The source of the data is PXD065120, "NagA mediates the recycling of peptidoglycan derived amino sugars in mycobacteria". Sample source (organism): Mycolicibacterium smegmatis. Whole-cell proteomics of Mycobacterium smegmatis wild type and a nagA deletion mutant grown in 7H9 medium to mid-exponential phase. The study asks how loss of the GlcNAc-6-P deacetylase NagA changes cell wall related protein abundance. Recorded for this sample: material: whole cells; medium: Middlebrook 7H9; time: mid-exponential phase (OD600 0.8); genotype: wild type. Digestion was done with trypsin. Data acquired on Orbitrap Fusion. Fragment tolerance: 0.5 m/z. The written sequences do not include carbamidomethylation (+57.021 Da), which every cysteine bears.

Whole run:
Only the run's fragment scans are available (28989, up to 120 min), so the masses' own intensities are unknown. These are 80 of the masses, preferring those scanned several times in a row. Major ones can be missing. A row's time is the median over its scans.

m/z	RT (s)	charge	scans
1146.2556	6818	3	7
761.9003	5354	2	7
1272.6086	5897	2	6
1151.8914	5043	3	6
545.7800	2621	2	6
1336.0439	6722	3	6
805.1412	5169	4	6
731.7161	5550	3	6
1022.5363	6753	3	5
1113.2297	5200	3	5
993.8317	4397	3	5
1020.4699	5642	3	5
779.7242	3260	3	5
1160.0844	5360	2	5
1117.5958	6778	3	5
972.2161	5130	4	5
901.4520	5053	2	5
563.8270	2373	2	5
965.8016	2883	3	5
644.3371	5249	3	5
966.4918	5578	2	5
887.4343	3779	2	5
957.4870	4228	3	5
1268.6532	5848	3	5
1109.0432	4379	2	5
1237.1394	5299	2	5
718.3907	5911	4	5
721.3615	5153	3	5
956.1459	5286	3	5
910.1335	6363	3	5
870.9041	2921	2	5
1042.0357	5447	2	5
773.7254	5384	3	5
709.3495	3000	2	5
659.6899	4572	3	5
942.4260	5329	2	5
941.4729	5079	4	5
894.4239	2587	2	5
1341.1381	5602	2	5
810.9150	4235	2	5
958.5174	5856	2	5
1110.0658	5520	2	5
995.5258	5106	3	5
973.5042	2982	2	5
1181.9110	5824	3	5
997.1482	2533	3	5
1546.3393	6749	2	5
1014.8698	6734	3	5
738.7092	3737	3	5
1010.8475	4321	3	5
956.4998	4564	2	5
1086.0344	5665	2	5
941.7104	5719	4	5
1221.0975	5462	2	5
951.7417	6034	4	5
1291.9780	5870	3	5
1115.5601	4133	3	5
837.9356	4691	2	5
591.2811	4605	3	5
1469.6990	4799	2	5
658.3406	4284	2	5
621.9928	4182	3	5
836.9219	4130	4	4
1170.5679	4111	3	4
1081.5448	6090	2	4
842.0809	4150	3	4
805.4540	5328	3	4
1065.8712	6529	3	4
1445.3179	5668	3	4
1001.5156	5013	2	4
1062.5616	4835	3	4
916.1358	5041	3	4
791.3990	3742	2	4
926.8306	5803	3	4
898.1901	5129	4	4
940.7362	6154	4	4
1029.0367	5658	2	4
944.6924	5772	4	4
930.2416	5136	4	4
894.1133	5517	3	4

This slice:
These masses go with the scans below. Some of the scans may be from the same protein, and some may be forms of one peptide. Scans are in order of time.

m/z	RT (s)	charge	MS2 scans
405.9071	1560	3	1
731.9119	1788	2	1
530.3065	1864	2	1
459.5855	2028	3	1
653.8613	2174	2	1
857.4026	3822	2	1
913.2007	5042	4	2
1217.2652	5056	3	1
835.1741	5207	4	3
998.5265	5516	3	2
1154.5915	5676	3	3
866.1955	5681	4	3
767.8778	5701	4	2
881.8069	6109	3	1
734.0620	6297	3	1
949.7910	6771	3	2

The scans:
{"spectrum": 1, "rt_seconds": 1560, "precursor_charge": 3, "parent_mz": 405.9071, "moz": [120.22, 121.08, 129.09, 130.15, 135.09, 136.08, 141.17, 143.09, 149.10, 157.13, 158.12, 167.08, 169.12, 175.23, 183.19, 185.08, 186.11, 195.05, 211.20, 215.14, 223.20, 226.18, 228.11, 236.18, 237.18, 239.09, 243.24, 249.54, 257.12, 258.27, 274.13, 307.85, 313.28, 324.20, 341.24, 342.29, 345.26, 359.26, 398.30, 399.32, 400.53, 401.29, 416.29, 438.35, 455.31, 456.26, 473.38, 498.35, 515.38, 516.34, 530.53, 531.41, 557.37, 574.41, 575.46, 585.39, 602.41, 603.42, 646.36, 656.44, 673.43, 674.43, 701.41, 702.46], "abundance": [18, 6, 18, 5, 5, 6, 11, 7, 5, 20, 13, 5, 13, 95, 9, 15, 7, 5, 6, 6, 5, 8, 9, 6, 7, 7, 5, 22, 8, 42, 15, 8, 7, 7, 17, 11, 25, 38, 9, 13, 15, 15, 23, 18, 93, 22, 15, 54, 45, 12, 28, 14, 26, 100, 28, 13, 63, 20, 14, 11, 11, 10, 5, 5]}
Peptide: RALGGFVPSRR, near certain, 99%
Source protein: Pyruvate dehydrogenase E1 component (aceE, A0R0B0)
Assigned peaks:
- 120.22: imm. F
- 129.09: a1
- 157.13: y1-H2O
- 175.23: y1
- 211.20: b2-NH3
- 228.11: b2 or b5²⁺
- 258.27: y4²⁺
- 307.85: y5²⁺
- 341.24: b3
- 398.30: b4
- 438.35: y8²⁺
- 455.31: b5
- 456.26: b5 M+1
- 498.35: y4-NH3
- 515.38: y4
- 516.34: y4 M+1
- 530.53: y10²⁺
- 602.41: b6
- 603.42: b6 M+1
- 701.41: b7

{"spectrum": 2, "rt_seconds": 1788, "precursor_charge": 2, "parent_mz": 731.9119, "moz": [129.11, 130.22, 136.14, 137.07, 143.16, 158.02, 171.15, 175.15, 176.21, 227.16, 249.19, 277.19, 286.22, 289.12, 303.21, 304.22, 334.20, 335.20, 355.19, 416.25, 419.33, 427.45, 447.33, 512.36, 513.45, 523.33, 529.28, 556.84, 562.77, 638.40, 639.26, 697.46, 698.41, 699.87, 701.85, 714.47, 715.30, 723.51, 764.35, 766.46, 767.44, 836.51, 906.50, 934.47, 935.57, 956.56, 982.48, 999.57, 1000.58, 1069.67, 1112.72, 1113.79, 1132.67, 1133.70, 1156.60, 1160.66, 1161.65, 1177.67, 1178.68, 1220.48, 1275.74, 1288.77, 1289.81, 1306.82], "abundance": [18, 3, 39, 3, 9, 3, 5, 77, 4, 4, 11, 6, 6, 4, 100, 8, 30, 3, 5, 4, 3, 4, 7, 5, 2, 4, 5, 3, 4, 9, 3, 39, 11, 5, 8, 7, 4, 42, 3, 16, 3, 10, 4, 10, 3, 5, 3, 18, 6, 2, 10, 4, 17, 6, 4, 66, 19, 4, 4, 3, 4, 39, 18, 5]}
Peptide: GLYLYRPAPEKR, near certain, 99%
Source protein: Pyruvate dehydrogenase E1 component (aceE, A0R0B0)
Assigned peaks:
- 136.14: imm. Y
- 143.16: a2
- 171.15: b2
- 175.15: y1
- 286.22: y2-NH3
- 303.21: y2
- 334.20: b3
- 419.33: a4
- 427.45: y7²⁺
- 447.33: b4
- 512.36: y4-NH3
- 513.45: y4-NH3 M+1
- 529.28: y4
- 697.46: y6
- 698.41: y6 M+1
- 766.46: b6
- 767.44: b6 M+1
- 836.51: y7-NH3
- 934.47: b8
- 935.57: b8 M+1
- 999.57: y8-NH3
- 1000.58: y8-NH3 M+1
- 1112.72: y9-NH3
- 1113.79: y9-NH3 M+1
- 1132.67: a10
- 1160.66: b10
- 1161.65: b10 M+1
- 1275.74: y10-NH3
- 1288.77: b11
- 1289.81: b11 M+1

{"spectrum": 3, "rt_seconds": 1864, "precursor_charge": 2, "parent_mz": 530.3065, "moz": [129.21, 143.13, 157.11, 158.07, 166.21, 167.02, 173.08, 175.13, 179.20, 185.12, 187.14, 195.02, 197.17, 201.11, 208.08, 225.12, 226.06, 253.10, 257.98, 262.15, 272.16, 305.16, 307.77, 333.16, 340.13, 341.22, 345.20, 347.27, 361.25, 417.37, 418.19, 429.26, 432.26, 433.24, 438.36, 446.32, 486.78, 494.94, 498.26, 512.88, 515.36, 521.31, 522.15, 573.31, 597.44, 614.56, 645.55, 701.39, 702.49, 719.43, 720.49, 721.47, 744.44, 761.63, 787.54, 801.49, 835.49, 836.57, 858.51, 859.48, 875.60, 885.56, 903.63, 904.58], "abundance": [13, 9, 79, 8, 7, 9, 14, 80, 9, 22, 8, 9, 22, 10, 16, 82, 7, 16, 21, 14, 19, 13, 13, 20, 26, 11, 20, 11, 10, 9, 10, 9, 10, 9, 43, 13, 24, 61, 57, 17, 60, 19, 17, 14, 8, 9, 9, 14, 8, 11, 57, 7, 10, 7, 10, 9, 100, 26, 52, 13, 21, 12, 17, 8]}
Relative to scan 1, the neutral mass is about 156.10 Da lighter. The peaks in common include scan 1's y1, y4, y5²⁺ and y8²⁺. Moved by the same mass: scan 1's b3 to 185.12 (b2 here), b6 to 446.32 (b5 here).
Peptide: ALGGFVPSRR, near certain, 99%
Source protein: Pyruvate dehydrogenase E1 component (aceE, A0R0B0)
Assigned peaks:
- 157.11: a2 or y1-H2O
- 167.02: b2-H2O
- 175.13: y1
- 185.12: b2
- 307.77: y5²⁺
- 418.19: y3
- 438.36: y8²⁺
- 446.32: b5
- 494.94: y9²⁺
- 515.36: y4
- 521.31: p-H2O²⁺
- 597.44: y5-NH3
- 614.56: y5
- 744.44: y6-NH3
- 761.63: y6
- 801.49: y7-NH3
- 875.60: y8
- 885.56: b9

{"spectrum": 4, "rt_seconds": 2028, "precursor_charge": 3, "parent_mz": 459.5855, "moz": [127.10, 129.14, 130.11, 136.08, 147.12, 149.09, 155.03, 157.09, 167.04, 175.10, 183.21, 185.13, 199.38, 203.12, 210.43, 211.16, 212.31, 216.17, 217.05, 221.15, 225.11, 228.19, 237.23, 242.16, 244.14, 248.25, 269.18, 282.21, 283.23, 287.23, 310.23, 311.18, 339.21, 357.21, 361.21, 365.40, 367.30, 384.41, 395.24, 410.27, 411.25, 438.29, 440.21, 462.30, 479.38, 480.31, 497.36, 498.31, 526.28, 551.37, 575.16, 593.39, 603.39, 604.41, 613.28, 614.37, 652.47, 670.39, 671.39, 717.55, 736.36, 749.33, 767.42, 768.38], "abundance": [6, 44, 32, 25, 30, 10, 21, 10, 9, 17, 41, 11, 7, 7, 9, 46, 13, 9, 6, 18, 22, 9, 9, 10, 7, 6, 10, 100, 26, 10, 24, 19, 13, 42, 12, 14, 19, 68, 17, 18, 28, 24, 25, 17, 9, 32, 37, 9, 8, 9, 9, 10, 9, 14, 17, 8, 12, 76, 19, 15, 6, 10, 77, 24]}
Peptide: SKPLALPGSDTYK, near certain, 99%
Source protein: Pyruvate dehydrogenase E1 component (aceE, A0R0B0)
Assigned peaks:
- 129.14: y1-H2O
- 136.08: imm. Y
- 147.12: y1
- 216.17: b2
- 310.23: y2
- 384.41: y7²⁺
- 411.25: y3
- 479.38: b5-H2O
- 480.31: b5-NH3
- 497.36: b5
- 498.31: b5 M+1
- 526.28: y4
- 613.28: y5
- 614.37: y5 M+1
- 670.39: y6
- 671.39: y6 M+1
- 767.42: y7
- 768.38: y7 M+1

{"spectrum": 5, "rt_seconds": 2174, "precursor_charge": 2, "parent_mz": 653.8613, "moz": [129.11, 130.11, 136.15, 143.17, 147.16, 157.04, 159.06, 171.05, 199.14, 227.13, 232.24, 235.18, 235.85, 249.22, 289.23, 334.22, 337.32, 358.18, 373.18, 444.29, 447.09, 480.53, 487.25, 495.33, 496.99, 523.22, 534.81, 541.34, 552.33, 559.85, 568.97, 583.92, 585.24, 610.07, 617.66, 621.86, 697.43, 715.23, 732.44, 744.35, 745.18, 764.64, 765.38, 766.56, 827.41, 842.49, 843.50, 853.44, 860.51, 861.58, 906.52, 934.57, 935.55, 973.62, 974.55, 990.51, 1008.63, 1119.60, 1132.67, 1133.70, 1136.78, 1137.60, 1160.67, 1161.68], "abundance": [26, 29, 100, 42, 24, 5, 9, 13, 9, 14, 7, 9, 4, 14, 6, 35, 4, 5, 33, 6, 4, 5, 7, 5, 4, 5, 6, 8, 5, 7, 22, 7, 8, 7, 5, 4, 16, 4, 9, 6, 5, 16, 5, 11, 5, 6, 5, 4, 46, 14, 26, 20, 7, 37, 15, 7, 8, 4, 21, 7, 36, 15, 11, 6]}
Compared with scan 2, this peptide measures about 156.10 Da lighter. Shared peaks include scan 2's b2, b3, b6, b8 and b10. Moved by the same mass: that scan's y2 to 147.16 (y1 here), y4 to 373.18 (y3 here), y6 to 541.34 (y5 here).
Peptide: GLYLYRPAPEK, near certain, 99%
Source protein: Pyruvate dehydrogenase E1 component (aceE, A0R0B0)
Assigned peaks:
- 129.11: y1-H2O
- 130.11: y1-NH3
- 136.15: imm. Y
- 143.17: a2
- 147.16: y1
- 171.05: b2
- 334.22: b3
- 373.18: y3
- 444.29: y4
- 487.25: y8²⁺
- 541.34: y5
- 568.97: y9²⁺
- 697.43: y6
- 766.56: b6
- 842.49: y7-H2O
- 860.51: y7
- 861.58: y7 M+1
- 906.52: a8
- 934.57: b8
- 935.55: b8 M+1
- 973.62: y8
- 974.55: y8 M+1
- 1119.60: y9-NH3
- 1132.67: a10
- 1136.78: y9
- 1137.60: y9 M+1
- 1160.67: b10
- 1161.68: b10 M+1

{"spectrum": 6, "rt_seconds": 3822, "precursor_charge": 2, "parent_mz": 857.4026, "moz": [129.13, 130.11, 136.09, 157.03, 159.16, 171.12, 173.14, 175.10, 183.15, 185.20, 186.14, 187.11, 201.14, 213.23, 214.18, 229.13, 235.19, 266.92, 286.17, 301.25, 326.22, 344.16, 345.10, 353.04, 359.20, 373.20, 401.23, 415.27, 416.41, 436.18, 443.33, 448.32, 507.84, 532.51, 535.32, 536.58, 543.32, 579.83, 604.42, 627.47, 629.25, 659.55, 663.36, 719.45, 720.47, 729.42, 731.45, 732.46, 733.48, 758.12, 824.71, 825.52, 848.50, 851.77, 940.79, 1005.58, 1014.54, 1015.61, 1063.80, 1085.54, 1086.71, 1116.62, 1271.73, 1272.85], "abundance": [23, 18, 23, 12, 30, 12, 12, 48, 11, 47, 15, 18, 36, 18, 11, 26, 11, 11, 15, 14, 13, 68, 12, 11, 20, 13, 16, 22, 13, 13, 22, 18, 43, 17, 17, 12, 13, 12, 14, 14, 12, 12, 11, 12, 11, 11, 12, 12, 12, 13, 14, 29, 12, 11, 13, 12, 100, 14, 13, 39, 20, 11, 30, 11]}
Peptide: DLDVWAPGEHNGTFR, near certain, 99%
Source protein: Diaminobutyrate--2-oxoglutarate transaminase (ectB, A0QZ52)
Assigned peaks:
- 159.16: imm. W
- 175.10: y1
- 201.14: a2
- 229.13: b2
- 326.22: b3-H2O
- 344.16: b3
- 415.27: a4
- 443.33: b4
- 507.84: y9²⁺
- 543.32: y10²⁺
- 629.25: b5
- 731.45: y6
- 848.50: p-H2O²⁺
- 1014.54: y9
- 1015.61: y9 M+1
- 1085.54: y10
- 1086.71: y10 M+1
- 1271.73: y11
- 1272.85: y11 M+1

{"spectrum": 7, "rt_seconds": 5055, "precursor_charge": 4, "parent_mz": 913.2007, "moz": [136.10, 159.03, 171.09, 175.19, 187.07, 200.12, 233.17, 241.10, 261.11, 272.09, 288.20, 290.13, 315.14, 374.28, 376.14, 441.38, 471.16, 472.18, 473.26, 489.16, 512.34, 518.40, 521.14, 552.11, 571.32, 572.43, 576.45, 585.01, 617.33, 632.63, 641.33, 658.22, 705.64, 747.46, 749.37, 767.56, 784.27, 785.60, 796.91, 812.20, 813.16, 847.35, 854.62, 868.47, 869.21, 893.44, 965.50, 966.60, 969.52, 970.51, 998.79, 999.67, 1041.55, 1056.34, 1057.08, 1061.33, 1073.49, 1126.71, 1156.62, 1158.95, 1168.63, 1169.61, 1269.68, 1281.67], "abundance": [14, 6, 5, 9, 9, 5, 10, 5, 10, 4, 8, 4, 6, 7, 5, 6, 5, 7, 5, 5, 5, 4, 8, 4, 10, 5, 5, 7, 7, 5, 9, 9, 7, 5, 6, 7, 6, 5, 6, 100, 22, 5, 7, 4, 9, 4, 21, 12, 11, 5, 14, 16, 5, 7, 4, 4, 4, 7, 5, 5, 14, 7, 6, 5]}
Peptide: DVTRVPVSDAQLEEDPYLPPYYHPGPEAPEIR, near certain, 99%
Source protein: Pyruvate dehydrogenase E1 component (aceE, A0R0B0)
Assigned peaks:
- 136.10: imm. Y
- 175.19: y1
- 187.07: a2
- 472.18: b4
- 521.14: b10²⁺
- 571.32: b5
- 572.43: b5 M+1
- 641.33: b12²⁺
- 749.37: b7-H2O
- 767.56: b7
- 812.20: y14²⁺
- 854.62: b8
- 868.47: y8
- 965.50: y9
- 966.60: y9 M+1
- 969.52: b9
- 970.51: b9 M+1
- 998.79: y17²⁺
- 1168.63: b11
- 1169.61: b11 M+1
- 1281.67: b12

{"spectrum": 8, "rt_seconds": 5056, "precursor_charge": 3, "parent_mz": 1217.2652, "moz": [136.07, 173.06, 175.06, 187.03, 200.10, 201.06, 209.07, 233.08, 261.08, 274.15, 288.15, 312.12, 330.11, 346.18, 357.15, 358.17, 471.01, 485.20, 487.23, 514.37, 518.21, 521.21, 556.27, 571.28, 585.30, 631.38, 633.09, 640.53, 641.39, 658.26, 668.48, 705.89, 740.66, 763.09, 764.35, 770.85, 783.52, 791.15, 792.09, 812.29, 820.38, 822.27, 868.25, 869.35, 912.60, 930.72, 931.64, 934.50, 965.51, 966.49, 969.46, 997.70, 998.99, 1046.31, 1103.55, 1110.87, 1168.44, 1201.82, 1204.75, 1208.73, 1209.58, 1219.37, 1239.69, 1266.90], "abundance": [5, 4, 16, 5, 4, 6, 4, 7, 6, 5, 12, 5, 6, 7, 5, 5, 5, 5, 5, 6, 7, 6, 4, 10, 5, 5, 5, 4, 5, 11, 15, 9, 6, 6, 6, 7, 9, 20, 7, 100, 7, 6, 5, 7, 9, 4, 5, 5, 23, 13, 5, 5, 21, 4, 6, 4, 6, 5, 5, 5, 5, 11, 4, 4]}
The same neutral mass as scan 7, at another charge and at about the same time. The peaks in common include that scan's b5, b9, b12²⁺, y1, y9, y14²⁺ and y17²⁺.
Peptide: DVTRVPVSDAQLEEDPYLPPYYHPGPEAPEIR, near certain, 99%
Source protein: Pyruvate dehydrogenase E1 component (aceE, A0R0B0)
Assigned peaks:
- 136.07: imm. Y
- 175.06: y1
- 187.03: a2
- 209.07: y3²⁺
- 288.15: y2
- 485.20: b9²⁺
- 514.37: y4
- 571.28: b5
- 585.30: y5
- 641.39: b12²⁺
- 668.48: b6
- 705.89: b13²⁺
- 812.29: y14²⁺
- 965.51: y9
- 966.49: y9 M+1
- 969.46: b9
- 998.99: y17²⁺

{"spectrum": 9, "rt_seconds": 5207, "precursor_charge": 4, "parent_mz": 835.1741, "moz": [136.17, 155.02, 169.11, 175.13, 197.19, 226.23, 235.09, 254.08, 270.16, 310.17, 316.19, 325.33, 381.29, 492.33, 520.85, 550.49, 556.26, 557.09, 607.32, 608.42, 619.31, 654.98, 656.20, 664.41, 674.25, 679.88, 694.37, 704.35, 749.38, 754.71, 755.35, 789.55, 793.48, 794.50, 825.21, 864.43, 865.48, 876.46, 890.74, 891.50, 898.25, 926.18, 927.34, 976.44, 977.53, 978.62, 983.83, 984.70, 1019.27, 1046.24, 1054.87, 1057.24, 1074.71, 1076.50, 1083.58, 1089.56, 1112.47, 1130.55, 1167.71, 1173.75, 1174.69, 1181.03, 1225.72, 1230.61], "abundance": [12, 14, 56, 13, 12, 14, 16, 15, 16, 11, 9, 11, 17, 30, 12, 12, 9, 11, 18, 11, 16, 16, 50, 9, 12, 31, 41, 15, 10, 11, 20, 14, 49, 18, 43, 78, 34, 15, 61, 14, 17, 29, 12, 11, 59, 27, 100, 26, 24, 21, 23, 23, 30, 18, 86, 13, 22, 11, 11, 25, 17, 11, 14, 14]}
Peptide: LRHPDEPAGTPHVTSALADAAGPVIAVSDWMR, near certain, 99%
Source protein: Pyruvate dehydrogenase E1 component (aceE, A0R0B0)
Assigned peaks:
- 175.13: y1
- 270.16: b2
- 310.17: b5²⁺
- 492.33: y3
- 607.32: y4
- 619.31: b5
- 654.98: b12²⁺
- 656.20: b19³⁺
- 679.88: b20³⁺
- 694.37: y5
- 704.35: b13²⁺
- 793.48: y6
- 794.50: y6 M+1
- 864.43: y7
- 865.48: y7 M+1
- 890.74: b17²⁺
- 926.18: b18²⁺
- 977.53: y8
- 978.62: y8 M+1
- 983.83: b19²⁺
- 1019.27: b20²⁺
- 1054.87: b21²⁺
- 1074.71: b10
- 1076.50: y9
- 1173.75: y10
- 1174.69: y10 M+1
- 1181.03: b24²⁺
- 1230.61: y11

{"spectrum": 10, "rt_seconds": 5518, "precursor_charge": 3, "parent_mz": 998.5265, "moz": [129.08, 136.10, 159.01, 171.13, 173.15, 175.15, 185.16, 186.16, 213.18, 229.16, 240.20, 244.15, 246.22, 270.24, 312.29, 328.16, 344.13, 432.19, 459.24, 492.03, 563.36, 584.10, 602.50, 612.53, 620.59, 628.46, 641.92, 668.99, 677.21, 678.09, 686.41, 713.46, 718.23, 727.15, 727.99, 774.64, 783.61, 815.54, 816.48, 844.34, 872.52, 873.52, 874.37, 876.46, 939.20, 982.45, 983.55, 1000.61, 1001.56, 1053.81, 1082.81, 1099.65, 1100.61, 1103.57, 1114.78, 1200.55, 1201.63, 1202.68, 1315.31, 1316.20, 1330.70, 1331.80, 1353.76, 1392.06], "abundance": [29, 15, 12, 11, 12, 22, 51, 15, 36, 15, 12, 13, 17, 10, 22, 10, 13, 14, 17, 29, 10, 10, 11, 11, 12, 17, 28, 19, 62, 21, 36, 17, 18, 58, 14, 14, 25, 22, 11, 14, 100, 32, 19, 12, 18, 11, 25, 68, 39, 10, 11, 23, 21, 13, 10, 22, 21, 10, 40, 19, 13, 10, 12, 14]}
Peptide: VLDDSGSGLNRPAAVIVETVQGEGGLNVAR, near certain, 99%
Source protein: Diaminobutyrate--2-oxoglutarate transaminase (ectB, A0QZ52)
Assigned peaks:
- 173.15: y3²⁺
- 175.15: y1
- 185.16: a2
- 213.18: b2
- 229.16: y2-NH3
- 246.22: y2
- 328.16: b3
- 459.24: y4
- 641.92: b13²⁺
- 677.21: b14²⁺
- 686.41: y7
- 727.15: b15²⁺
- 774.64: b16-H2O²⁺
- 783.61: b16²⁺
- 815.54: y8
- 816.48: y8 M+1
- 844.34: b9
- 872.52: y9
- 873.52: y9 M+1
- 939.20: b19-H2O²⁺
- 983.55: y10-NH3
- 1000.61: y10
- 1001.56: y10 M+1
- 1099.65: y11
- 1200.55: y12
- 1353.76: b14

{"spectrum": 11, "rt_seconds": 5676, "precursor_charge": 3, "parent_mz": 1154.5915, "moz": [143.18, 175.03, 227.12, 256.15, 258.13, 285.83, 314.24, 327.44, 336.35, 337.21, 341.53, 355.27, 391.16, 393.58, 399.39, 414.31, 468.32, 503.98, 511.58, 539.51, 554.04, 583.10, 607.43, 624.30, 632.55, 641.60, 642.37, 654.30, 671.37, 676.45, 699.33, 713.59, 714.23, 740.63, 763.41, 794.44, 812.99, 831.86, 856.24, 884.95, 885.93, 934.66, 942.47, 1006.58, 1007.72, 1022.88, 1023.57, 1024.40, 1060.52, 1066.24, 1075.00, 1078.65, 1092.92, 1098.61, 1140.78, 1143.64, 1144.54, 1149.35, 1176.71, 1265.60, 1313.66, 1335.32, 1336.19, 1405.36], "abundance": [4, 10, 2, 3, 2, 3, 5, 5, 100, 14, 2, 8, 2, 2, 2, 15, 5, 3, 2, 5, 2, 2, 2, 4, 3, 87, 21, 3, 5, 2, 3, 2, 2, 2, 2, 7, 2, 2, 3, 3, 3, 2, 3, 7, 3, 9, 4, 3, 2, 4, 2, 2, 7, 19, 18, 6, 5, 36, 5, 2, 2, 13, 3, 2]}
Peptide: AVPEQIRPWVPGTYVTLGTDGFGFSDTRPAAR, very likely, 90%
Source protein: Pyruvate dehydrogenase E1 component (aceE, A0R0B0)
Assigned peaks:
- 143.18: a2
- 175.03: y1
- 285.83: y5²⁺
- 336.35: y6²⁺
- 414.31: y4
- 641.60: y12²⁺
- 654.30: y6-NH3
- 671.37: y6
- 794.44: b7
- 884.95: y17²⁺
- 1022.88: y28³⁺
- 1143.64: y22²⁺
- 1176.71: b10
- 1313.66: b12-NH3

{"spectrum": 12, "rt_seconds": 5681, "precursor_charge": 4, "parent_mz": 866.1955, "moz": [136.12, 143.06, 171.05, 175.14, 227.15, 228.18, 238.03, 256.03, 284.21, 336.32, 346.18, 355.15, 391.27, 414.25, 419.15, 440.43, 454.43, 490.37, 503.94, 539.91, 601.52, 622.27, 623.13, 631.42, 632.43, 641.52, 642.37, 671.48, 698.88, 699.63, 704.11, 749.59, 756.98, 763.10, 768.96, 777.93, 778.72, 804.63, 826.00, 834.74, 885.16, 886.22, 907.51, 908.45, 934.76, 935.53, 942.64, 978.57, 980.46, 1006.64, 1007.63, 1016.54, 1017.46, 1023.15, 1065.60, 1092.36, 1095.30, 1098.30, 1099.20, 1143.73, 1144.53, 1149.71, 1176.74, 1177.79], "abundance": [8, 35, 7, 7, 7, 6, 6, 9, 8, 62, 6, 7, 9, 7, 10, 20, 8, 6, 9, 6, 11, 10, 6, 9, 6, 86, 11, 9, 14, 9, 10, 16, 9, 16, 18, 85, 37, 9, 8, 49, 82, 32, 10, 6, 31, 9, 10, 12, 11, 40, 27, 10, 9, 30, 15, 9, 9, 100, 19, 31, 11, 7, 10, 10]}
Same neutral mass as scan 11, at another charge and at about the same time. The peaks in common include that scan's b10, y1, y4, y6, y6²⁺, y12²⁺, y17²⁺ and y22²⁺.
Peptide: AVPEQIRPWVPGTYVTLGTDGFGFSDTRPAAR, very likely, 90%
Source protein: Pyruvate dehydrogenase E1 component (aceE, A0R0B0)
Assigned peaks:
- 136.12: imm. Y
- 143.06: a2
- 171.05: b2
- 175.14: y1
- 336.32: y6²⁺
- 414.25: y4
- 641.52: y12²⁺
- 671.48: y6
- 698.88: y13²⁺
- 749.59: y14²⁺
- 763.10: y22³⁺
- 777.93: y15²⁺
- 834.74: y16²⁺
- 885.16: y17²⁺
- 934.76: y18²⁺
- 1065.60: y29³⁺
- 1095.30: y21²⁺
- 1098.30: y30³⁺
- 1143.73: y22²⁺
- 1176.74: b10

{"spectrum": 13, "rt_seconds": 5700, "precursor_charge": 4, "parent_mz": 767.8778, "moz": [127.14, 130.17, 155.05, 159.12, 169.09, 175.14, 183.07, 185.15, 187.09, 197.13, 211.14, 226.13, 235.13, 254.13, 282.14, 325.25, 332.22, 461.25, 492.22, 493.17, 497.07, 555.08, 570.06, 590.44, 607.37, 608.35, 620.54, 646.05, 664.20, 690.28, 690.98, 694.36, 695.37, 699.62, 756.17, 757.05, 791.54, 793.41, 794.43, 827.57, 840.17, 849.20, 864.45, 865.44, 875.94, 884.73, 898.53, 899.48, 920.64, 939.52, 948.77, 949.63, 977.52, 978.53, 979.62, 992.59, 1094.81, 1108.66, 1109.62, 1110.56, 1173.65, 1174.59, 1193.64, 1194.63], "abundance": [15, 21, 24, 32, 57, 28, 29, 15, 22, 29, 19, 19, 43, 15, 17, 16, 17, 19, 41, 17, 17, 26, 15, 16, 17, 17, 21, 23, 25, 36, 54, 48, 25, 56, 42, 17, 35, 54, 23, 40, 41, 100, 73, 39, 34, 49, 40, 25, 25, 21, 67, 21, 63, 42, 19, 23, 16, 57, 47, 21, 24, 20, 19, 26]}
Compared with scan 9, this peptide measures about 269.19 Da lighter. Shared peaks include scan 9's y1, y3, y4, y5, y6, y7, y8 and y10. Shifted by that mass, divided by the ion's charge: that scan's b13²⁺ to 570.06 (b11²⁺ here), b17²⁺ to 756.17 (b15²⁺ here), b18²⁺ to 791.54 (b16²⁺ here), b19²⁺ to 849.20 (b17²⁺ here), b20²⁺ to 884.73 (b18²⁺ here).
Peptide: HPDEPAGTPHVTSALADAAGPVIAVSDWMR, near certain, 99%
Source protein: Pyruvate dehydrogenase E1 component (aceE, A0R0B0)
Assigned peaks:
- 159.12: imm. W
- 175.14: y1
- 235.13: b2
- 332.22: b3-H2O
- 461.25: b4-H2O
- 492.22: y3
- 493.17: y3 M+1
- 570.06: b11²⁺
- 607.37: y4
- 620.54: b12²⁺
- 694.36: y5
- 695.37: y5 M+1
- 699.62: b14²⁺
- 756.17: b15²⁺
- 791.54: b16²⁺
- 793.41: y6
- 794.43: y6 M+1
- 840.17: b17-H2O²⁺
- 849.20: b17²⁺
- 864.45: y7
- 865.44: y7 M+1
- 884.73: b18²⁺
- 939.52: b20-H2O²⁺ or y28-H2O³⁺
- 948.77: b20²⁺
- 977.52: y8
- 978.53: y8 M+1
- 1173.65: y10
- 1174.59: y10 M+1

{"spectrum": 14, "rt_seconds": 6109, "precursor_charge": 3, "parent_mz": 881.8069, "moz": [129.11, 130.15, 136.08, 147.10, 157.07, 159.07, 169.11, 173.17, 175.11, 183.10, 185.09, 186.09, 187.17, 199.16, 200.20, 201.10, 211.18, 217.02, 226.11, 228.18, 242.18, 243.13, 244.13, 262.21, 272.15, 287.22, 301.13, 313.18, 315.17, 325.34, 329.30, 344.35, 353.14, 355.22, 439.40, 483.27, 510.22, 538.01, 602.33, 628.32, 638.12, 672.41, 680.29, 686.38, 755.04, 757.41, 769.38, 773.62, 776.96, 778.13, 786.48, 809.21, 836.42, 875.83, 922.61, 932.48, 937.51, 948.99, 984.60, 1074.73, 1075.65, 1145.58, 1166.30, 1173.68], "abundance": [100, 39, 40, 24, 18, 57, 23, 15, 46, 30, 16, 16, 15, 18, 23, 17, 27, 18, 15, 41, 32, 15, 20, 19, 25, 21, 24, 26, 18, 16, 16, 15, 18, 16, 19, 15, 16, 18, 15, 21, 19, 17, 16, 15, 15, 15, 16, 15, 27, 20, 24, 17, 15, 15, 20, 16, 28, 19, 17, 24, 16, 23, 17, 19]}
Peptide: LKAPLLDYLASDGIVHSLDMATTAK, very likely, 90%
Source protein: Diaminobutyrate--2-oxoglutarate transaminase (ectB, A0QZ52)
Assigned peaks:
- 129.11: y1-H2O
- 136.08: imm. Y
- 147.10: y1
- 157.07: b3²⁺
- 242.18: b2
- 262.21: b5²⁺
- 313.18: b3
- 538.01: y10²⁺
- 672.41: y13²⁺
- 773.62: y15²⁺
- 809.21: y16²⁺
- 875.83: p-H2O³⁺
- 937.51: y9
- 1166.30: y22²⁺
- 1173.68: y11

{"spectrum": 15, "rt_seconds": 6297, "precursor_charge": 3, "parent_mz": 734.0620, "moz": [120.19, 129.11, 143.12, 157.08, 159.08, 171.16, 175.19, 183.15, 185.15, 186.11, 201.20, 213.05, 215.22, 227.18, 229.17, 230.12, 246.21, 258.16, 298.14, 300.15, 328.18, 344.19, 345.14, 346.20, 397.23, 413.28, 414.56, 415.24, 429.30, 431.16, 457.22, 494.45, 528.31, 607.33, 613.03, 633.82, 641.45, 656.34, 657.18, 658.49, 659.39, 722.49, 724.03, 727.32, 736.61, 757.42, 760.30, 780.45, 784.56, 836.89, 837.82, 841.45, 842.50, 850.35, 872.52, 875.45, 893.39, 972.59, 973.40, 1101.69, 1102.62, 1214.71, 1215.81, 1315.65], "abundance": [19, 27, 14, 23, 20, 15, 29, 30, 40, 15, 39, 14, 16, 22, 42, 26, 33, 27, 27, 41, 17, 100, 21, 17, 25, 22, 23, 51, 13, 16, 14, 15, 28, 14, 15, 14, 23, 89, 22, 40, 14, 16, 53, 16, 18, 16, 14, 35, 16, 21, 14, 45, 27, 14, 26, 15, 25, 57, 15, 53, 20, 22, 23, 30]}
Peptide: IDDLALLMTLEMGKPLAEAR, near certain, 99%
Source protein: [NADP+] succinate-semialdehyde dehydrogenase (MSMEG_2488, A0QV89)
Assigned peaks:
- 157.08: y1-H2O
- 175.19: y1
- 201.20: a2
- 229.17: b2
- 246.21: y2
- 344.19: b3
- 429.30: a4 or y4-NH3
- 457.22: b4
- 528.31: b5
- 641.45: b6
- 656.34: y6
- 657.18: y6 M+1
- 658.49: y12²⁺
- 724.03: y13²⁺
- 780.45: y14²⁺
- 784.56: y7
- 836.89: y15²⁺
- 841.45: y8
- 842.50: y8 M+1
- 872.52: y16²⁺
- 972.59: y9
- 973.40: y9 M+1
- 1101.69: y10
- 1102.62: y10 M+1
- 1214.71: y11
- 1315.65: y12

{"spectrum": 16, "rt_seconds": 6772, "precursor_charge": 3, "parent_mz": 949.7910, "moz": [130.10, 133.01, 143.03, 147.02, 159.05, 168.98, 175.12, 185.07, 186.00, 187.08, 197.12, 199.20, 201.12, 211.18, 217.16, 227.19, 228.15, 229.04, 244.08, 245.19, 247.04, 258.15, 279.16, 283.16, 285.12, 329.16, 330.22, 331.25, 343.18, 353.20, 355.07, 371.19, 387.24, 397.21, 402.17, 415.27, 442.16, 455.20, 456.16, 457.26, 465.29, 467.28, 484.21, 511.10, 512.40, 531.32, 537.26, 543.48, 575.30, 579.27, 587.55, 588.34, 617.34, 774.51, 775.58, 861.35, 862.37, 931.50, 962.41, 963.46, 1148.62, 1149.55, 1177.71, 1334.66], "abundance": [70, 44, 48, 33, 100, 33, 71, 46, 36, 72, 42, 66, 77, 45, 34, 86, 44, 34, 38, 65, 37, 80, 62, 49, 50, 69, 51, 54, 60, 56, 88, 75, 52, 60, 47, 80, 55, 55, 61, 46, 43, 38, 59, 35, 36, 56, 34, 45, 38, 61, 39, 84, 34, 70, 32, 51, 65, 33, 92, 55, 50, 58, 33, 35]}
Peptide: AADLLASDWDVAADVWSVTSWGELNR, near certain, 99%
Source protein: Pyruvate dehydrogenase E1 component (aceE, A0R0B0)
Assigned peaks:
- 143.03: b2
- 159.05: imm. W
- 175.12: y1
- 258.15: b3
- 353.20: b4-H2O
- 371.19: b4
- 402.17: y3
- 484.21: b5
- 531.32: y4
- 588.34: y5
- 774.51: y6
- 775.58: y6 M+1
- 861.35: y7
- 962.41: y8
- 963.46: y8 M+1
- 1148.62: y10
- 1334.66: y11

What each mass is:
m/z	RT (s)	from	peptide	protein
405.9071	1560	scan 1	RALGGFVPSRR	aceE
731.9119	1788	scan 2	GLYLYRPAPEKR	aceE
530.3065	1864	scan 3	ALGGFVPSRR	aceE
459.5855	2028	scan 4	SKPLALPGSDTYK	aceE
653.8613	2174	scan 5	GLYLYRPAPEK	aceE
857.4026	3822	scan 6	DLDVWAPGEHNGTFR	ectB
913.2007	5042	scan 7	DVTRVPVSDAQLEEDPYLPPYYHPGPEAPEIR	aceE
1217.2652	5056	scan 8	DVTRVPVSDAQLEEDPYLPPYYHPGPEAPEIR	aceE
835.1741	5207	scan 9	LRHPDEPAGTPHVTSALADAAGPVIAVSDWMR	aceE
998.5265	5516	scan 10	VLDDSGSGLNRPAAVIVETVQGEGGLNVAR	ectB
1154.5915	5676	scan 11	AVPEQIRPWVPGTYVTLGTDGFGFSDTRPAAR	aceE
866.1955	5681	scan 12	AVPEQIRPWVPGTYVTLGTDGFGFSDTRPAAR	aceE
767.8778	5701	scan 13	HPDEPAGTPHVTSALADAAGPVIAVSDWMR	aceE
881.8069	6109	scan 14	LKAPLLDYLASDGIVHSLDMATTAK	ectB
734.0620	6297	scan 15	IDDLALLMTLEMGKPLAEAR	[NADP+] succinate-semialdehyde dehydrogenase (A0QV89)
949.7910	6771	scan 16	AADLLASDWDVAADVWSVTSWGELNR	aceE

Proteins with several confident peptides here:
- Scans 1, 2, 3, 4, 5, 7, 8, 9, 11, 12, 13 and 16: 10 peptides of Pyruvate dehydrogenase E1 component (aceE, A0R0B0). These scans cover residues 452-483, 490-500, 503-515, 747-758, 777-802 and 812-875 of its 929 residues.
- Scans 6, 10 and 14: 3 peptides of Diaminobutyrate--2-oxoglutarate transaminase (ectB, A0QZ52). These scans cover residues 71-95, 199-228 and 295-309 of its 428 residues.